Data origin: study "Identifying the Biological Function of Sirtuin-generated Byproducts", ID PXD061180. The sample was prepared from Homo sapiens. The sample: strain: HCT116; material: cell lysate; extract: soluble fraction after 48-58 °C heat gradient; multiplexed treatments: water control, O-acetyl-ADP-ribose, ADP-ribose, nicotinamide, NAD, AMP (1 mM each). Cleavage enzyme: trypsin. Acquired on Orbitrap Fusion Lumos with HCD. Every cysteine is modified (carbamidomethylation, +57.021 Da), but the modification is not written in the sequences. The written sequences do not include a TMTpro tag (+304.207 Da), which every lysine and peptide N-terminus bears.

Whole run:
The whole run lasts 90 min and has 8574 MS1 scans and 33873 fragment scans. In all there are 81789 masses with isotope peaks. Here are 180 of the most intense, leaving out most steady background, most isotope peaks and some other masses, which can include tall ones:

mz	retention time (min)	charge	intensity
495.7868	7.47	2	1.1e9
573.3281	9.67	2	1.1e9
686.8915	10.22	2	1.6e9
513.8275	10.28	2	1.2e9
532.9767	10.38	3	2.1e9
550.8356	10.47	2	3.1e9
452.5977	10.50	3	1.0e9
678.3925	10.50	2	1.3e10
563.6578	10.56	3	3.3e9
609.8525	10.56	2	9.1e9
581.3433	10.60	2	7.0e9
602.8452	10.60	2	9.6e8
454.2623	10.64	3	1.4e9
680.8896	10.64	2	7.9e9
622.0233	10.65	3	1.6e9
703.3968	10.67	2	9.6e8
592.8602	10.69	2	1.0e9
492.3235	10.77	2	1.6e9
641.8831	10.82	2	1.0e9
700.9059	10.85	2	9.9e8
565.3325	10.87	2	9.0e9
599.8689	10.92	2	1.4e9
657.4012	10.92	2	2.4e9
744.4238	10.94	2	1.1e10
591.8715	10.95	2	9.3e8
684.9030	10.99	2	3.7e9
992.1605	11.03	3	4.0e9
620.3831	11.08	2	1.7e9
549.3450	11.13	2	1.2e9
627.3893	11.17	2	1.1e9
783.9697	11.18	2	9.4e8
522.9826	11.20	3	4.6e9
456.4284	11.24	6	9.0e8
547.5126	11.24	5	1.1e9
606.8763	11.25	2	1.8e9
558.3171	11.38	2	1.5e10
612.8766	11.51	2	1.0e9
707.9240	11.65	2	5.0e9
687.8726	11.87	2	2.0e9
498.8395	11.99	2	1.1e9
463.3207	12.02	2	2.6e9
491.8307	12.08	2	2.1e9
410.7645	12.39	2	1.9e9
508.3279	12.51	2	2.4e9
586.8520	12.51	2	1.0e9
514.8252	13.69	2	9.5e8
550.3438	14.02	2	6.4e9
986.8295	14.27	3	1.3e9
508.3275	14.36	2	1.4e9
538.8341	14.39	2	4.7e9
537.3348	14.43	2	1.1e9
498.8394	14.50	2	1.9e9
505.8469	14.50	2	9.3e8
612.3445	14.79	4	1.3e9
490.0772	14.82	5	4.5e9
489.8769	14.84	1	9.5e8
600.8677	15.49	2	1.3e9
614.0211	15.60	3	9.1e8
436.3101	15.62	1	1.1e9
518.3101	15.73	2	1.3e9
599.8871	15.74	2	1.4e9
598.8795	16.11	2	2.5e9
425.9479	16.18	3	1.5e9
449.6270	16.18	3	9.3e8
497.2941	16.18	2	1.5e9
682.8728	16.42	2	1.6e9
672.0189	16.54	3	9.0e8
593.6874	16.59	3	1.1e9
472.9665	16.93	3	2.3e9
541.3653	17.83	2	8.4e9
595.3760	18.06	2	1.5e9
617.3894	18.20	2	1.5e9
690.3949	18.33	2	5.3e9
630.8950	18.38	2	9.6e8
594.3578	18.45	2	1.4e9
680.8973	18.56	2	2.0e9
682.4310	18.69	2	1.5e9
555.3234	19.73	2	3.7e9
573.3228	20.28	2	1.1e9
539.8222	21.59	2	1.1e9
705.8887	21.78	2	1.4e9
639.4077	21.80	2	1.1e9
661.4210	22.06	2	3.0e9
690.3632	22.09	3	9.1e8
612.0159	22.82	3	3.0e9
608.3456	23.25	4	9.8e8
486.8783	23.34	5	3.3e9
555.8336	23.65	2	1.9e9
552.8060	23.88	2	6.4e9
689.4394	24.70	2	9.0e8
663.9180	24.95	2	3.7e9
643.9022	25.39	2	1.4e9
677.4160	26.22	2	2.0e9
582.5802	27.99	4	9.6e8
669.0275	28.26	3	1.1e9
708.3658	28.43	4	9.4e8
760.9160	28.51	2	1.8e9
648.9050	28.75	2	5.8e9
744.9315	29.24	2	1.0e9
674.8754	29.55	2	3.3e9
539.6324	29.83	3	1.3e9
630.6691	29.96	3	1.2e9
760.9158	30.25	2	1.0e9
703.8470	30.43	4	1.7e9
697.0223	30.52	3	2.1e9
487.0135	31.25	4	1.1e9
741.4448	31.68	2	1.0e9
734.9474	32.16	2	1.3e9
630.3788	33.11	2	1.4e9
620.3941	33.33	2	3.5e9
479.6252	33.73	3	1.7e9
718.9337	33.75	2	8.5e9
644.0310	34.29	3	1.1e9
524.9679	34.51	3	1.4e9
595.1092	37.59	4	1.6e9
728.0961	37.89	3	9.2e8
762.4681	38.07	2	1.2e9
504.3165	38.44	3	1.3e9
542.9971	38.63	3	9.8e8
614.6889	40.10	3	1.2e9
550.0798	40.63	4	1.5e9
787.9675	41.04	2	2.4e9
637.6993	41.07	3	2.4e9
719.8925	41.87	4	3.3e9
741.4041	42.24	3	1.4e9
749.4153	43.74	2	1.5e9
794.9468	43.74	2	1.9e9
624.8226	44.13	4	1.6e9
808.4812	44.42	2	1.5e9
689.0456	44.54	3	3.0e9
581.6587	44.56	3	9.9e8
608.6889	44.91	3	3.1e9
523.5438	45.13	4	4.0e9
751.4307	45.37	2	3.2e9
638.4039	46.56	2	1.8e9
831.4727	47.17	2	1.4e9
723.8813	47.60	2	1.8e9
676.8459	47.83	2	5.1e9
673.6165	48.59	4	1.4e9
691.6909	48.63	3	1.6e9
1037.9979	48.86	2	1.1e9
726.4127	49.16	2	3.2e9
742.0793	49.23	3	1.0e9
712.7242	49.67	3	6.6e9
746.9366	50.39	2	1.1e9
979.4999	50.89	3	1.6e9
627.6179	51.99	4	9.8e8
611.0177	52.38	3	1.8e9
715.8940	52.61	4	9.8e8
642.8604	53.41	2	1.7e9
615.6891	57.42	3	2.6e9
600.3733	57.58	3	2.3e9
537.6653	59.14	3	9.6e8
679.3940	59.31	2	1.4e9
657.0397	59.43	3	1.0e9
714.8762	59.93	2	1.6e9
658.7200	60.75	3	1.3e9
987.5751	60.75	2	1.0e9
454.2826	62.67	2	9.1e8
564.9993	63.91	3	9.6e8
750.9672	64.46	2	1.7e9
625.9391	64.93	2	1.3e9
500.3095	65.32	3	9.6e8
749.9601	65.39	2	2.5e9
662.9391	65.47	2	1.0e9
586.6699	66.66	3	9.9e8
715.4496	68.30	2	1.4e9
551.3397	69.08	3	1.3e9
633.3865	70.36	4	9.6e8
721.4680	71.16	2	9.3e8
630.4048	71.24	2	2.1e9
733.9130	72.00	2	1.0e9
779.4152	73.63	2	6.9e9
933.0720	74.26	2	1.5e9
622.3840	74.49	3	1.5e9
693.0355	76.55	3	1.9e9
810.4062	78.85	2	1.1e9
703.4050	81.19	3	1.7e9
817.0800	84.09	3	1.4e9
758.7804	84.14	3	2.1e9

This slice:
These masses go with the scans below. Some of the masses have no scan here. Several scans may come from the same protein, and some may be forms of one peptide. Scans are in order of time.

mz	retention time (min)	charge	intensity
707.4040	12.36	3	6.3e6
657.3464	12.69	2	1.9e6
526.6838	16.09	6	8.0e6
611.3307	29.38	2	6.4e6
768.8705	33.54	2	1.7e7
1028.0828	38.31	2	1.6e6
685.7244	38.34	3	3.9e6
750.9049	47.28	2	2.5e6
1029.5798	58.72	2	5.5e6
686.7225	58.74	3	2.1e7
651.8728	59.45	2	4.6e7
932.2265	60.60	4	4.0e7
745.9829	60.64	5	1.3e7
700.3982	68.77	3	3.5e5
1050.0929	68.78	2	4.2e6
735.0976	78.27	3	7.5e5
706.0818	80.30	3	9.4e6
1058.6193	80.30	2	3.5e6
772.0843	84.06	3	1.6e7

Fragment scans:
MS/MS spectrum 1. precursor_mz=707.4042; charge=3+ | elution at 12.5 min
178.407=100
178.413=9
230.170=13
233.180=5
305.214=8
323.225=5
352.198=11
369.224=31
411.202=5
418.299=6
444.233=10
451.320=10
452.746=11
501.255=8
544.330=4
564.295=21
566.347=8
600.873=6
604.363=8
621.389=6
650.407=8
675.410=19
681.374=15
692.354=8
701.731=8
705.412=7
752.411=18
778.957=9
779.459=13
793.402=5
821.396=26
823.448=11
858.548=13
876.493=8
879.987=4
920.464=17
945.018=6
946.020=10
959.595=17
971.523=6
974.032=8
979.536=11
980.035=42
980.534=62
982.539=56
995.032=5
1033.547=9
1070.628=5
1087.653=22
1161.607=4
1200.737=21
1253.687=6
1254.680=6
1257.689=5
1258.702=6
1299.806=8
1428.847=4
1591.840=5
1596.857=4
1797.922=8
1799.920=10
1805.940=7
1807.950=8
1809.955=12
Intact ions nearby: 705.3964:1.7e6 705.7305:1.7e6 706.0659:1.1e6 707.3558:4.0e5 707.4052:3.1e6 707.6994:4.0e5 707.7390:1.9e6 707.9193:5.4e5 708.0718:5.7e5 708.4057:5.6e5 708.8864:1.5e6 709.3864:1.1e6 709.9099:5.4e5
Fragment ions: 369.224 is y3 +PPR, 858.548 is y5 +GK, 959.595 is y6 +T, 1087.653 is y7 +Q, 544.330 is y7(2+), 1200.737 is y8 +I, 600.873 is y8(2+), 1299.806 is y9 +V, 650.407 is y9(2+), 1428.847 is y10 +E, 778.957 is y11(2+) +Q, 879.987 is y13(2+) +SD, 564.295 is b3 +GSD, 692.354 is b4 +Q, 821.396 is b5 +E, 920.464 is b6 +V, 1033.547 is b7 +I, 1161.607 is b8 +Q, 876.493 is b11(2+) +TGK, 352.198 is y3-NH3, 1070.628 is y7-NH3, 793.402 is a5, 701.731 is prec-NH3(3+), 305.214 is cleaved tag, 779.459 is y11(2+) isotope
Assignment: GSDQEVIQTGKPPR, probability 0.99
Source protein: Phosphoinositide 3-kinase regulatory subunit 4 (PIK3R4, Q99570)

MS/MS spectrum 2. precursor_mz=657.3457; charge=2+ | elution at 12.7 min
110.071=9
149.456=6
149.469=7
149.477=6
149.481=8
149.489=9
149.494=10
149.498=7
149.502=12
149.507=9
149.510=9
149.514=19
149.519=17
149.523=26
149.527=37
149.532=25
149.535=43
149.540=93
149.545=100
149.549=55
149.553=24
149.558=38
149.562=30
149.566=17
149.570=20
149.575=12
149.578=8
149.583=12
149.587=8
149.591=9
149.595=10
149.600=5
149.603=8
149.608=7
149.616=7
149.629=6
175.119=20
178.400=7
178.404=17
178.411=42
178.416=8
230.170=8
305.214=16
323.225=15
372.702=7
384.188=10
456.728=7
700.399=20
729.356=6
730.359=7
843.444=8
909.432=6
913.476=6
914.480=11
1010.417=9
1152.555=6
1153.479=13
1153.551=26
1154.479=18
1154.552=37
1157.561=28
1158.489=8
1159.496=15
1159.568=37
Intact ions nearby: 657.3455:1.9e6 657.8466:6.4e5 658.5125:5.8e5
Fragment ions: 175.119 is y1 +R, 729.356 is b3 +TCY, 913.476 is b5 +IA, 384.188 is y3-NH3, 305.214 is cleaved tag
Assignment: TCYIAPER, probability 0.90
Source protein: Phosphoinositide 3-kinase regulatory subunit 4 (PIK3R4, Q99570)

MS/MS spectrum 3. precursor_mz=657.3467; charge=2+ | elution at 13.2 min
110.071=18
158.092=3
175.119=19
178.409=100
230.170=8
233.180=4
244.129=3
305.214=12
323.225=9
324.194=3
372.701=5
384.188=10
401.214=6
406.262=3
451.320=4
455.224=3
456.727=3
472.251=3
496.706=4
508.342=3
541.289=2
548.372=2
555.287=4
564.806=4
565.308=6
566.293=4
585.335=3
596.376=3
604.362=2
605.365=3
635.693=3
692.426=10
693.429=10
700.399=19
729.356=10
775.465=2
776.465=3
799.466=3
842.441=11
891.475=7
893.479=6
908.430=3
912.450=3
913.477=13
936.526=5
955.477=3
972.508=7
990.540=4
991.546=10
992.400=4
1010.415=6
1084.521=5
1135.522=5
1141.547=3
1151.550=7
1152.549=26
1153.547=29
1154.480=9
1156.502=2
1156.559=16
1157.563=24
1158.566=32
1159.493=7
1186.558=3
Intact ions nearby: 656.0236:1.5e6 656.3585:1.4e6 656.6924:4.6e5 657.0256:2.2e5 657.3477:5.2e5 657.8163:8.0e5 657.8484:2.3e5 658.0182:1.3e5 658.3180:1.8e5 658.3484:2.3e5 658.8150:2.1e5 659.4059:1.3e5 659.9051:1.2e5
The same precursor as scan 2 and at about the same time. Shared peaks include that scan's b3, b5 and y1.
Fragment ions: 175.119 is y1 +R, 401.214 is y3 +PE, 472.251 is y4 +A, 585.335 is y5 +I, 908.430 is y7 +CY, 406.262 is b1 +T, 566.293 is b2 +C, 729.356 is b3 +Y, 842.441 is b4 +I, 913.477 is b5 +A, 158.092 is y1-NH3, 384.188 is y3-NH3, 455.224 is y4-NH3, 305.214 is cleaved tag
Assignment: TCYIAPER, probability 0.99
Source protein: Phosphoinositide 3-kinase regulatory subunit 4 (PIK3R4, Q99570)

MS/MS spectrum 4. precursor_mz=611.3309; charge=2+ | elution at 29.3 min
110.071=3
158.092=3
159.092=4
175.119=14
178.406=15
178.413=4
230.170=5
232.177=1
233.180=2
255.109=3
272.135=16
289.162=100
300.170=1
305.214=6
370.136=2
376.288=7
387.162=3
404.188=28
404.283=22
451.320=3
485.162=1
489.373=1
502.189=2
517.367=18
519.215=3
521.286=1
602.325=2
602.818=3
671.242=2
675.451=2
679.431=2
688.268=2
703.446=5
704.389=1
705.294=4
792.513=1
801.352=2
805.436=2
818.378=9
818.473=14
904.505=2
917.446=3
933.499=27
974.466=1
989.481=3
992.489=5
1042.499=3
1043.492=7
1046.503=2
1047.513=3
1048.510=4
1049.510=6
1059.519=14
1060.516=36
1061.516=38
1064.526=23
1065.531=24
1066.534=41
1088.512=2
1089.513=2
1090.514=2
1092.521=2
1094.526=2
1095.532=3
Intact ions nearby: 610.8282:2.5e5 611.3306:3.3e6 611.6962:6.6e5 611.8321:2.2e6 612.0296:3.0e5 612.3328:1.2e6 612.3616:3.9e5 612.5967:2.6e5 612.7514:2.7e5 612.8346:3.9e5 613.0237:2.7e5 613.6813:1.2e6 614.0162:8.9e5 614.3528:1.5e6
Fragment ions: 175.119 is y1 +R, 289.162 is y2 +N, 404.188 is y3 +D, 519.215 is y4 +D, 705.294 is y5 +W, 818.378 is y6 +L, 404.283 is b1 +V, 517.367 is b2 +L, 703.446 is b3 +W, 818.473 is b4 +D, 933.499 is b5 +D, 158.092 is y1-NH3, 272.135 is y2-NH3, 387.162 is y3-NH3, 502.189 is y4-NH3, 688.268 is y5-NH3, 801.352 is y6-NH3, 376.288 is a1, 489.373 is a2, 675.451 is a3, 602.325 is prec-H2O(2+), 602.818 is prec-NH3(2+), 300.170 is int LW, 159.092 is imm(W), 305.214 is cleaved tag
Assignment: VLWDDNR, probability 0.99
Source protein: Protein argonaute-2 (AGO2, Q9UKV8) (or a close relative)

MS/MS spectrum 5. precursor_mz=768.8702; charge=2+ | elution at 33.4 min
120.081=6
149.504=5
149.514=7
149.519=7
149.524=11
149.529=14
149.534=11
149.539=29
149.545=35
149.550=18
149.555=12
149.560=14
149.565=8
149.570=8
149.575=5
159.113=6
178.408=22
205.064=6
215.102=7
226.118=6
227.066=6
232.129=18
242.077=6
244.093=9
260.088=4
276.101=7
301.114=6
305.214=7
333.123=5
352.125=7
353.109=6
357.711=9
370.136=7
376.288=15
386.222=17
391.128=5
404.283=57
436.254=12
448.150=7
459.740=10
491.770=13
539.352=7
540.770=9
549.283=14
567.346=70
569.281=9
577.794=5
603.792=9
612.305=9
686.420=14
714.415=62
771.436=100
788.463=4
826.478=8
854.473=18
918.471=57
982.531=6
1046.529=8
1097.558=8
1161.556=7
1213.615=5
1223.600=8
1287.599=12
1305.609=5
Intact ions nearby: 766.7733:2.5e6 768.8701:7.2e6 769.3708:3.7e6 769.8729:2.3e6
Fragment ions: 232.129 is y2 +VN, 404.283 is b1 +V, 567.346 is b2 +Y, 714.415 is b3 +F, 771.436 is b4 +G, 918.471 is b5 +M[Oxidation], 1046.529 is b6 +Q, 1161.556 is b7 +D, 1305.609 is b9 +GS, 215.102 is y2-NH3, 854.473 is b5-CH4SO, 982.531 is b6-CH4SO, 1097.558 is b7-CH4SO, 1287.599 is b9-H2O, 376.288 is a1, 539.352 is a2, 686.420 is a3, 205.064 is int GM[Oxidation], 242.077 is int DGS-H2O, 244.093 is int QD, 260.088 is int DGS, 276.101 is int M[Oxidation]Q, 301.114 is int QDG, 333.123 is int GM[Oxidation]Q, 391.128 is int M[Oxidation]QD, 448.150 is int GM[Oxidation]QD, 120.081 is imm(F), 305.214 is cleaved tag
Assignment: VYFGM[Oxidation]QDGSVN, probability 0.99
Source protein: Ribose-5-phosphate isomerase (RPIA, P49247)

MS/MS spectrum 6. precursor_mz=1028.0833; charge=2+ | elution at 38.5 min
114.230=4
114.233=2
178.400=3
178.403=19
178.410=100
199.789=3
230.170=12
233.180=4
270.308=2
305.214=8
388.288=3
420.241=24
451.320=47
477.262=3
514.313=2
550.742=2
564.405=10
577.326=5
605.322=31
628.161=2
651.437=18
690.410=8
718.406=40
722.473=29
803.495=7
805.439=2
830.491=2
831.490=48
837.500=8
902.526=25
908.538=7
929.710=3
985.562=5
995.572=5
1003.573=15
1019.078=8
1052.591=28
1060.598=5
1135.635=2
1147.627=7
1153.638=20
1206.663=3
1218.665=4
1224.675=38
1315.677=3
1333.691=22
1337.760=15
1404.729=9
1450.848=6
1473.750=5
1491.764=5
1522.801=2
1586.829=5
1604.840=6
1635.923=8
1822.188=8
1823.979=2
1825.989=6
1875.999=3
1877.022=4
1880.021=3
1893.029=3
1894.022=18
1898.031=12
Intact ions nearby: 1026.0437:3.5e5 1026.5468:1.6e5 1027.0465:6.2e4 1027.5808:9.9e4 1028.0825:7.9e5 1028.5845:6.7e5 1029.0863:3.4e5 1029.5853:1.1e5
Fragment ions: 451.320 is y1 +K, 564.405 is y2 +I, 651.437 is y3 +S, 722.473 is y4 +A, 837.500 is y5 +D, 908.538 is y6 +A, 995.572 is y7 +S, 1052.591 is y8 +G, 1153.638 is y9 +T, 577.326 is y9(2+), 1224.675 is y10 +A, 1337.760 is y11 +I, 1450.848 is y12 +L, 1635.923 is y14 +GQ, 420.241 is b1 +D, 477.262 is b2 +G, 605.322 is b3 +Q, 718.406 is b4 +L, 831.490 is b5 +I, 902.526 is b6 +A, 1003.573 is b7 +T, 1060.598 is b8 +G, 1147.627 is b9 +S, 1218.665 is b10 +A, 1333.691 is b11 +D, 1404.729 is b12 +A, 1491.764 is b13 +S, 1604.840 is b14 +I, 1135.635 is y9-H2O, 1206.663 is y10-H2O, 985.562 is b7-H2O, 1315.677 is b11-H2O, 1473.750 is b13-H2O, 1586.829 is b14-H2O, 690.410 is a4, 803.495 is a5, 1019.078 is prec-H2O(2+), 305.214 is cleaved tag
Assignment: DGQLIATGSADASIK, probability 0.99
Source protein: Cleavage stimulation factor subunit 1 (CSTF1, Q05048)

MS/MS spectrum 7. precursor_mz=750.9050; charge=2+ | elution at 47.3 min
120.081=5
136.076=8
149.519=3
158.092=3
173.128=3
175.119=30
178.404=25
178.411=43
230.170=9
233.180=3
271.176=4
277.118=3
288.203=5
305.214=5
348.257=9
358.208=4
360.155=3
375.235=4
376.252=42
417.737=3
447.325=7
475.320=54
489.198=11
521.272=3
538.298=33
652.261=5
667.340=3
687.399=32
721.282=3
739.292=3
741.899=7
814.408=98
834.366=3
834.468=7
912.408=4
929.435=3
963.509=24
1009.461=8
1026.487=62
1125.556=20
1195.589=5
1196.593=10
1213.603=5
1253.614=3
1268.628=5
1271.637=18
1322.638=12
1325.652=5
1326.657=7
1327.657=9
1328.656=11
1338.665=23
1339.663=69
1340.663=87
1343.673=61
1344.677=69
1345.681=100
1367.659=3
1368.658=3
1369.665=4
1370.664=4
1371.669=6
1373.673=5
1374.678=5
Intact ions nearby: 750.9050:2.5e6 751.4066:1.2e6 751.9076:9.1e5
Fragment ions: 175.119 is y1 +R, 288.203 is y2 +I, 375.235 is y3 +S, 538.298 is y4 +Y, 667.340 is y5 +E, 814.408 is y6 +F, 929.435 is y7 +D, 1026.487 is y8 +P, 1125.556 is y9 +V, 376.252 is b1 +A, 475.320 is b2 +V, 687.399 is b4 +PD, 834.468 is b5 +F, 963.509 is b6 +E, 1213.603 is b8 +YS, 158.092 is y1-NH3, 271.176 is y2-NH3, 358.208 is y3-NH3, 521.272 is y4-NH3, 912.408 is y7-NH3, 1009.461 is y8-NH3, 1195.589 is b8-H2O, 348.257 is a1, 447.325 is a2, 741.899 is prec-H2O(2+), 277.118 is int FE, 360.155 is int PDF, 489.198 is int PDFE, 652.261 is int PDFEY, 739.292 is int PDFEYS, 120.081 is imm(F), 136.076 is imm(Y), 305.214 is cleaved tag
Assignment: AVPDFEYSIR, probability 0.99
Source protein: Kelch-like protein 8 (KLHL8, Q9P2G9)

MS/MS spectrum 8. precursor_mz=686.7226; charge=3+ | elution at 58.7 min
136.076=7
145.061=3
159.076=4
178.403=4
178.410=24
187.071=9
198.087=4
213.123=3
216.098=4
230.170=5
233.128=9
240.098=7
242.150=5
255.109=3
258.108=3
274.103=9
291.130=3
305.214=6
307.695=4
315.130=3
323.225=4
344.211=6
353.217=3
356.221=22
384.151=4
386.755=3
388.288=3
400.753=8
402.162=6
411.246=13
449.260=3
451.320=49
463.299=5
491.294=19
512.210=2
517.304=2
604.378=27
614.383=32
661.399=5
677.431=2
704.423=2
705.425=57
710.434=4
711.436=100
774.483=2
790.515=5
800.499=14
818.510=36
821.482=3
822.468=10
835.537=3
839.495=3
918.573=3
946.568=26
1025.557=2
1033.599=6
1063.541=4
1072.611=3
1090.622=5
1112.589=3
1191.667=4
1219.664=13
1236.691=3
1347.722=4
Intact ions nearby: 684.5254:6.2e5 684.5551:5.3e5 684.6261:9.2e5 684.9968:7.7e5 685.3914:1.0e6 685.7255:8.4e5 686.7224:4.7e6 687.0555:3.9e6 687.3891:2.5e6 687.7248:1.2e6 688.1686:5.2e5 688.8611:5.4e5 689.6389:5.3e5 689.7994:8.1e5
Fragment ions: 451.320 is y1 +K, 614.383 is y2 +Y, 307.695 is y2(2+), 711.436 is y3 +P, 356.221 is y3(2+), 839.495 is y4 +Q, 1025.557 is y6 +GE, 1112.589 is y7 +S, 491.294 is b1 +W, 604.378 is b2 +L, 705.425 is b3 +T, 818.510 is b4 +I, 946.568 is b5 +Q, 1033.599 is b6 +S, 1090.622 is b7 +G, 1219.664 is b8 +E, 1347.722 is b9 +Q, 821.482 is y4-H2O, 822.468 is y4-NH3, 800.499 is b4-H2O, 1072.611 is b7-H2O, 463.299 is a1, 677.431 is a3, 790.515 is a4, 918.573 is a5, 1191.667 is a8, 145.061 is int SG, 159.076 is int GE-CO, 187.071 is int GE, 198.087 is int QS-H2O, 216.098 is int QS, 240.098 is int EQ-H2O, 242.150 is int IQ, 258.108 is int EQ, 274.103 is int SGE, 315.130 is int GEQ, 402.162 is int QSGE, 136.076 is imm(Y), 305.214 is cleaved tag
Assignment: WLTIQSGEQPYK, probability 0.99
Source protein: NADH dehydrogenase [ubiquinone] iron-sulfur protein 5 (NDUFS5, O43920)

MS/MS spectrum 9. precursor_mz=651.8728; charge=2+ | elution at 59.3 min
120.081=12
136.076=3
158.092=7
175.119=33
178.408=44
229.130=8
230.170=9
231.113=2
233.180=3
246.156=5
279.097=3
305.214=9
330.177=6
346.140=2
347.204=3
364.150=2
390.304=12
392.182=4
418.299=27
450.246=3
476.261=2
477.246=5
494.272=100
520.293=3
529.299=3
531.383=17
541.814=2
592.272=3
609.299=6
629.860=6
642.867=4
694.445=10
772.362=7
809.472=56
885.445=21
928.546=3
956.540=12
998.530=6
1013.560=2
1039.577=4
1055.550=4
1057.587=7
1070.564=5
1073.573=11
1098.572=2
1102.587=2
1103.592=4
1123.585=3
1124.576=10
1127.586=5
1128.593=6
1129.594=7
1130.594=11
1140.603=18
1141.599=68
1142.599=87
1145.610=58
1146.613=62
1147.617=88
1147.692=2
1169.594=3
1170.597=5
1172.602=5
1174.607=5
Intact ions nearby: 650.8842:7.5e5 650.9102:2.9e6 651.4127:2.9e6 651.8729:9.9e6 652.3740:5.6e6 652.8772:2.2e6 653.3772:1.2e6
Fragment ions: 175.119 is y1 +R, 246.156 is y2 +A, 347.204 is y3 +T, 494.272 is y4 +F, 609.299 is y5 +D, 772.362 is y6 +Y, 885.445 is y7 +L, 418.299 is b1 +I, 531.383 is b2 +L, 694.445 is b3 +Y, 809.472 is b4 +D, 956.540 is b5 +F, 1057.587 is b6 +T, 158.092 is y1-NH3, 229.130 is y2-NH3, 330.177 is y3-NH3, 476.261 is y4-H2O, 477.246 is y4-NH3, 592.272 is y5-NH3, 1039.577 is b6-H2O, 390.304 is a1, 928.546 is a5, 642.867 is prec-H2O(2+), 346.140 is int DFT-H2O, 364.150 is int DFT, 392.182 is int LYD, 120.081 is imm(F), 136.076 is imm(Y), 305.214 is cleaved tag
Assignment: ILYDFTAR, probability 0.99
Source protein: Epidermal growth factor receptor kinase substrate 8-like protein 2 (EPS8L2, Q9H6S3)

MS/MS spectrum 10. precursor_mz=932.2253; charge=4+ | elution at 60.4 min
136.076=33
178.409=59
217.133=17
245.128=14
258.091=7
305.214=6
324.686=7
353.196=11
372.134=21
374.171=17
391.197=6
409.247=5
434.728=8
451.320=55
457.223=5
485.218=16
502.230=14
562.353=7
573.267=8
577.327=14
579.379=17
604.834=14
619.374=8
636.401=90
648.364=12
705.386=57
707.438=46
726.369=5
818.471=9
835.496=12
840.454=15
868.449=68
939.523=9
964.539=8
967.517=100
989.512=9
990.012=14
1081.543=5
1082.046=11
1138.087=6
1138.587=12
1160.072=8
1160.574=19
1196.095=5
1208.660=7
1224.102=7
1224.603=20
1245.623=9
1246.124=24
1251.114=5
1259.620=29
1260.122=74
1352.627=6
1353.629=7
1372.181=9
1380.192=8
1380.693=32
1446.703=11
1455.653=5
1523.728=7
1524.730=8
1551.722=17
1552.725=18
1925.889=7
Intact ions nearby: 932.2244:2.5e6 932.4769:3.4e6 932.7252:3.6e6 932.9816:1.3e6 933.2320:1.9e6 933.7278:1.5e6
Fragment ions: 451.320 is y1 +K, 579.379 is y2 +Q, 636.401 is y3 +G, 707.438 is y4 +A, 835.496 is y5 +Q, 964.539 is y6 +E, 1208.660 is y8 +PF, 604.834 is y8(2+), 1081.543 is y18(2+), 1138.087 is y19(2+) +L, 1380.192 is y23(2+), 577.327 is b3 +SGQ, 648.364 is b4 +A, 705.386 is b5 +G, 868.449 is b6 +Y, 967.517 is b7 +V, 1224.603 is b9 +PC, 989.512 is b16(2+), 1160.072 is b19(2+) +PED, 1224.102 is b21(2+) +AG, 1259.620 is b22(2+) +A, 562.353 is y2-NH3, 619.374 is y3-NH3, 818.471 is y5-NH3, 1251.114 is b22-NH3(2+), 840.454 is a6, 939.523 is a7, 217.133 is int PF-CO, 245.128 is int PF, 258.091 is int PC, 372.134 is int PCN, 374.171 is int PFE, 391.197 is int AGYV, 485.218 is int PCNI, 502.230 is int PFEQ, 573.267 is int PFEQA, 136.076 is imm(Y), 305.214 is cleaved tag, 990.012 is b16(2+) isotope, 1082.046 is y18(2+) isotope, 1138.587 is y19(2+) isotope, 1160.574 is b19(2+) isotope, 1260.122 is b22(2+) isotope
Assignment: SGQAGYVPCNILGEARPEDAGAPFEQAGQK, probability 0.99
Source protein: Epidermal growth factor receptor kinase substrate 8-like protein 2 (EPS8L2, Q9H6S3)

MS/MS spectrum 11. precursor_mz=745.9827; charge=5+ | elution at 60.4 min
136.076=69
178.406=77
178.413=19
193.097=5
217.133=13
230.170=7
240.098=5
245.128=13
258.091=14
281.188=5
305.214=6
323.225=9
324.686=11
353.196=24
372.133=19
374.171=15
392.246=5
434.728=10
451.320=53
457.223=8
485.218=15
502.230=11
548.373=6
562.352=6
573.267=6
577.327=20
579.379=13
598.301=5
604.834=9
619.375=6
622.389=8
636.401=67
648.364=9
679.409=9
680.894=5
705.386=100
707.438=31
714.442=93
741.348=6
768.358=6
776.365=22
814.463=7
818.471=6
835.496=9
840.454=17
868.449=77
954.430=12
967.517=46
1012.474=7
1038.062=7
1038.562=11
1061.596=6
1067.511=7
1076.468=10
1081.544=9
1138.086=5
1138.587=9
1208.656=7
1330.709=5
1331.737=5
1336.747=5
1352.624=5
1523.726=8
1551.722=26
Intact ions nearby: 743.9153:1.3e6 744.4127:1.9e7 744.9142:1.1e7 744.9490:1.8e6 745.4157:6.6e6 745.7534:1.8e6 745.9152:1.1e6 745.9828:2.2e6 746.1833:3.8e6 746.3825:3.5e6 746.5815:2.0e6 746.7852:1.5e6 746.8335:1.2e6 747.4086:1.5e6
The same neutral mass as scan 10, at another charge and at about the same time. Shared peaks include scan 10's y2, y3, y4, y5, y8, y8(2+), y18(2+) and y19(2+).
Fragment ions: 451.320 is y1 +K, 579.379 is y2 +Q, 636.401 is y3 +G, 707.438 is y4 +A, 835.496 is y5 +Q, 1208.656 is y8 +PFE, 604.834 is y8(2+), 1081.544 is y18(2+), 1138.086 is y19(2+) +L, 392.246 is b1 +S, 577.327 is b3 +GQ, 648.364 is b4 +A, 705.386 is b5 +G, 868.449 is b6 +Y, 967.517 is b7 +V, 562.352 is y2-NH3, 619.375 is y3-NH3, 818.471 is y5-NH3, 840.454 is a6, 217.133 is int PF-CO, 245.128 is int PF, 258.091 is int PC, 372.133 is int PCN, 374.171 is int PFE, 485.218 is int PCNI, 502.230 is int PFEQ, 573.267 is int PFEQA, 598.301 is int PCNIL, 136.076 is imm(Y), 305.214 is cleaved tag, 1138.587 is y19(2+) isotope
Assignment: SGQAGYVPCNILGEARPEDAGAPFEQAGQK, probability 0.90
Source protein: Epidermal growth factor receptor kinase substrate 8-like protein 2 (EPS8L2, Q9H6S3)

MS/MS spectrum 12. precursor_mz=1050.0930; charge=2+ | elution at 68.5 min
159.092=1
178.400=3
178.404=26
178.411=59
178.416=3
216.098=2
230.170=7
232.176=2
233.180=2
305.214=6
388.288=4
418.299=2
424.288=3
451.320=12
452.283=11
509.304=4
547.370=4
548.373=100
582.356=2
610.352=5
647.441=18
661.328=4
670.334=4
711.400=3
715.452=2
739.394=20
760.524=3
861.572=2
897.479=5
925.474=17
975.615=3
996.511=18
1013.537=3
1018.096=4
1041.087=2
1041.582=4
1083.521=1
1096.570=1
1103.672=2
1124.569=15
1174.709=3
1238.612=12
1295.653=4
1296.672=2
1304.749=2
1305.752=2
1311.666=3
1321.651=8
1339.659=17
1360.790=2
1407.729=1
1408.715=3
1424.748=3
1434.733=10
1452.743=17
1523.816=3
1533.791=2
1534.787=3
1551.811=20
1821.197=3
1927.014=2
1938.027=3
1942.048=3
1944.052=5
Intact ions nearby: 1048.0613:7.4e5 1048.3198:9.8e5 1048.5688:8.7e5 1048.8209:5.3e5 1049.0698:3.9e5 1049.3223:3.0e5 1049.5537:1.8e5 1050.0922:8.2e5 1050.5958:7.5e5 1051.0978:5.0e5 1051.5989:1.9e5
Fragment ions: 451.320 is y1 +K, 548.373 is y2 +P, 647.441 is y3 +V, 760.524 is y4 +I, 861.572 is y5 +T, 975.615 is y6 +N, 1103.672 is y7 +Q, 1174.709 is y8 +A, 1360.790 is y9 +W, 452.283 is b1 +F, 509.304 is b2 +G, 610.352 is b3 +T, 739.394 is b4 +E, 925.474 is b5 +W, 996.511 is b6 +A, 1124.569 is b7 +Q, 1238.612 is b8 +N, 1339.659 is b9 +T, 1452.743 is b10 +I, 1551.811 is b11 +V, 1321.651 is b9-H2O, 1434.733 is b10-H2O, 1533.791 is b11-H2O, 1534.787 is b11-NH3, 424.288 is a1, 582.356 is a3, 711.400 is a4, 897.479 is a5, 1096.570 is a7, 1311.666 is a9, 1424.748 is a10, 1523.816 is a11, 1041.087 is prec-H2O(2+), 1041.582 is prec-NH3(2+), 216.098 is int NT, 159.092 is imm(W), 305.214 is cleaved tag
Assignment: FGTEWAQNTIVPK, probability 0.99
Source protein: Serine/threonine-protein phosphatase 2A 65 kDa regulatory subunit A beta isoform (PPP2R1B, P30154)

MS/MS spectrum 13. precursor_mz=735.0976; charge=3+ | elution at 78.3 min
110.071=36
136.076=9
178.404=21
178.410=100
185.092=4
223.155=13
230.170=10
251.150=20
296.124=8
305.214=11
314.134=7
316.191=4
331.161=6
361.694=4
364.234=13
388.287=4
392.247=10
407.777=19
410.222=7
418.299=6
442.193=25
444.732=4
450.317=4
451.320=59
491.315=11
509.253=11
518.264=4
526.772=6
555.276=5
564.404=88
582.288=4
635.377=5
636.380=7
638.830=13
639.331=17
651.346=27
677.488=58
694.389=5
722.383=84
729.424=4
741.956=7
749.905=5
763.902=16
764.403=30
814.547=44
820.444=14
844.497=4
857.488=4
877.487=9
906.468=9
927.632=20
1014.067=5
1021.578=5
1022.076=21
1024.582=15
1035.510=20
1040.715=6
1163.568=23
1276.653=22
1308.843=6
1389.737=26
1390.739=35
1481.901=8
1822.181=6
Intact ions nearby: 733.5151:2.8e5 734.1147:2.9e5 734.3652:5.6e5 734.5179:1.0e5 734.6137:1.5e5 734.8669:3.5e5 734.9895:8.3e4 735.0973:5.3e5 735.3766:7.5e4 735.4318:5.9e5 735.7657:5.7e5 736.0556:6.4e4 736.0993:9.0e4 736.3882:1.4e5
Fragment ions: 451.320 is y1 +K, 564.404 is y2 +I, 677.488 is y3 +L, 814.547 is y4 +H, 407.777 is y4(2+), 927.632 is y5 +L, 1040.715 is y6 +L, 1481.901 is y10, 392.247 is b1 +S, 491.315 is b2 +V, 651.346 is b3 +C, 722.383 is b4 +A, 906.468 is b6 +PS, 1035.510 is b7 +E, 1163.568 is b8 +Q, 1276.653 is b9 +L, 1389.737 is b10 +L, 763.902 is b11(2+) +H, 820.444 is b12(2+) +L, 694.389 is a4, 729.424 is prec-NH3(3+), 185.092 is int PS, 223.155 is int LH-CO, 251.150 is int LH, 296.124 is int PSE-H2O, 314.134 is int PSE, 364.234 is int LLH, 442.193 is int PSEQ, 555.276 is int PSEQL, 110.071 is imm(H), 305.214 is cleaved tag, 1390.739 is b10 isotope
Assignment: SVCAPSEQLLHLIK, probability 0.99
Source protein: Cleavage stimulation factor subunit 1 (CSTF1, Q05048)

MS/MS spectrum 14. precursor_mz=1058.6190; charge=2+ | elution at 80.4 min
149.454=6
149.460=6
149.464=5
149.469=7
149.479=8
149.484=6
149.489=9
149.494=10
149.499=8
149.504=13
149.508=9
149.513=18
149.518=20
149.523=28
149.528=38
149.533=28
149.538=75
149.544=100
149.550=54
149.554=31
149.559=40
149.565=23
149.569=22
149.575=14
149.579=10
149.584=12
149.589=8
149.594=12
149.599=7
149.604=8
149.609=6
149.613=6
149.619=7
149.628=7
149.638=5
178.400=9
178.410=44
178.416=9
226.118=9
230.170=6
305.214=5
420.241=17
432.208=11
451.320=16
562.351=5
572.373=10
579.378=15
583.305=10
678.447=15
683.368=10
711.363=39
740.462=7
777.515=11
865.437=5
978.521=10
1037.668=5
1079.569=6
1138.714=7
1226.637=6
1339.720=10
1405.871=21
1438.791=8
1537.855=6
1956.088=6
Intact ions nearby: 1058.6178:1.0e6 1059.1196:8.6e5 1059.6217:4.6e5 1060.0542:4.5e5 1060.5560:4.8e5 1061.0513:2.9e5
Fragment ions: 451.320 is y1 +K, 579.378 is y2 +Q, 678.447 is y3 +V, 777.515 is y4 +V, 1037.668 is y6 +FI, 1138.714 is y7 +T, 1405.871 is y10 +PGI, 420.241 is b1 +D, 583.305 is b2 +Y, 711.363 is b3 +Q, 865.437 is b5 +PG, 978.521 is b6 +I, 1079.569 is b7 +T, 1226.637 is b8 +F, 1339.720 is b9 +I, 1438.791 is b10 +V, 1537.855 is b11 +V, 562.351 is y2-NH3, 683.368 is a3, 305.214 is cleaved tag
Assignment: DYQPGITFIVVQK, probability 0.99
Source protein: Protein argonaute-2 (AGO2, Q9UKV8)

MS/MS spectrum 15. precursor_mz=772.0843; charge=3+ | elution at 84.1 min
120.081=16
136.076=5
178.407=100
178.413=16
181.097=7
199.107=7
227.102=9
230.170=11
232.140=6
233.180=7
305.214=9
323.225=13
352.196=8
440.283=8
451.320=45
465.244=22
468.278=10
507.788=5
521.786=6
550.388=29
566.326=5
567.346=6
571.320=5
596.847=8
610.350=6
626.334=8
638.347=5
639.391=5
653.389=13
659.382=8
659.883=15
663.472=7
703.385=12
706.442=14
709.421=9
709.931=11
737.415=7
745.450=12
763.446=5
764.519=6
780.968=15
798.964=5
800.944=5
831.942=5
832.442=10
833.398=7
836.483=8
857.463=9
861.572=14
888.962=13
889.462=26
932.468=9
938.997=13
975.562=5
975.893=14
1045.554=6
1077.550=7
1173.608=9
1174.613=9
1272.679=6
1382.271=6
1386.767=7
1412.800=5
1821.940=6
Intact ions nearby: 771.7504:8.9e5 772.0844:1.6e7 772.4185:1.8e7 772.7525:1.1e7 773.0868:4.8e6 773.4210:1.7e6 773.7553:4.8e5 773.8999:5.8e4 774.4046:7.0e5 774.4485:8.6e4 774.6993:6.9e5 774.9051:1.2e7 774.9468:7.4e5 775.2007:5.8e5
Fragment ions: 833.398 is y7, 932.468 is y8 +V, 1045.554 is y9 +L, 1173.608 is y10 +Q, 1272.679 is y11 +V, 566.326 is b2 +FN, 703.385 is b3 +H, 352.196 is b3(2+), 465.244 is b5(2+) +PE, 521.786 is b6(2+) +I, 571.320 is b7(2+) +V, 120.081 is imm(F), 305.214 is cleaved tag, 1174.613 is y10 isotope
Assignment: FNHPEIVQLVSELEAER, probability 0.99
Source protein: 5'-deoxynucleotidase HDDC2 (HDDC2, Q7Z4H3)

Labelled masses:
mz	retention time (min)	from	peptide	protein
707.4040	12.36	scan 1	GSDQEVIQTGKPPR	PIK3R4
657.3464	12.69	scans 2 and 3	TCYIAPER	PIK3R4
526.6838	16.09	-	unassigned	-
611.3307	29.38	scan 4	VLWDDNR	AGO2 (or a close relative)
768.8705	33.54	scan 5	VYFGM[Oxidation]QDGSVN	RPIA
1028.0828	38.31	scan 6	DGQLIATGSADASIK	CSTF1
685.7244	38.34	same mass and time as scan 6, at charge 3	DGQLIATGSADASIK	CSTF1
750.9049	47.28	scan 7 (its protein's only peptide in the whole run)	AVPDFEYSIR	KLHL8 (rests on one peptide)
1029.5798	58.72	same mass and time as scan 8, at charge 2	WLTIQSGEQPYK	NDUFS5
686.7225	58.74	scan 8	WLTIQSGEQPYK	NDUFS5
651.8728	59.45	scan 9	ILYDFTAR	EPS8L2
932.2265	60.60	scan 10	SGQAGYVPCNILGEARPEDAGAPFEQAGQK	EPS8L2
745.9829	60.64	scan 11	SGQAGYVPCNILGEARPEDAGAPFEQAGQK	EPS8L2
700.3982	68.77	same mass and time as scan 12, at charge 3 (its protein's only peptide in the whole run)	FGTEWAQNTIVPK	PPP2R1B (rests on one peptide)
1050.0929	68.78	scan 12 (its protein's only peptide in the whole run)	FGTEWAQNTIVPK	PPP2R1B (rests on one peptide)
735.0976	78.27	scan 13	SVCAPSEQLLHLIK	CSTF1
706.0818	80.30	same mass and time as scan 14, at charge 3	DYQPGITFIVVQK	AGO2
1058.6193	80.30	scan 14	DYQPGITFIVVQK	AGO2
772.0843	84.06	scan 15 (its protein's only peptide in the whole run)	FNHPEIVQLVSELEAER	HDDC2 (rests on one peptide)

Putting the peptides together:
- Scans 1, 2 and 3: 2 peptides of Phosphoinositide 3-kinase regulatory subunit 4 (PIK3R4, Q99570). These scans cover residues 194-201 and 878-891 of its 1358 residues.
- Scans 4 and 14: 2 peptides of Protein argonaute-2 (AGO2, Q9UKV8). These scans cover residues 697-709 and 767-773 of its 859 residues. 1 of the peptides could also come from a close relative.
- Scans 6 and 13: 2 peptides of Cleavage stimulation factor subunit 1 (CSTF1, Q05048). These scans cover residues 42-55 and 119-133 of its 431 residues.
- Scans 9, 10 and 11: 2 peptides of Epidermal growth factor receptor kinase substrate 8-like protein 2 (EPS8L2, Q9H6S3). These scans cover residues 499-506 and 535-564 of its 715 residues.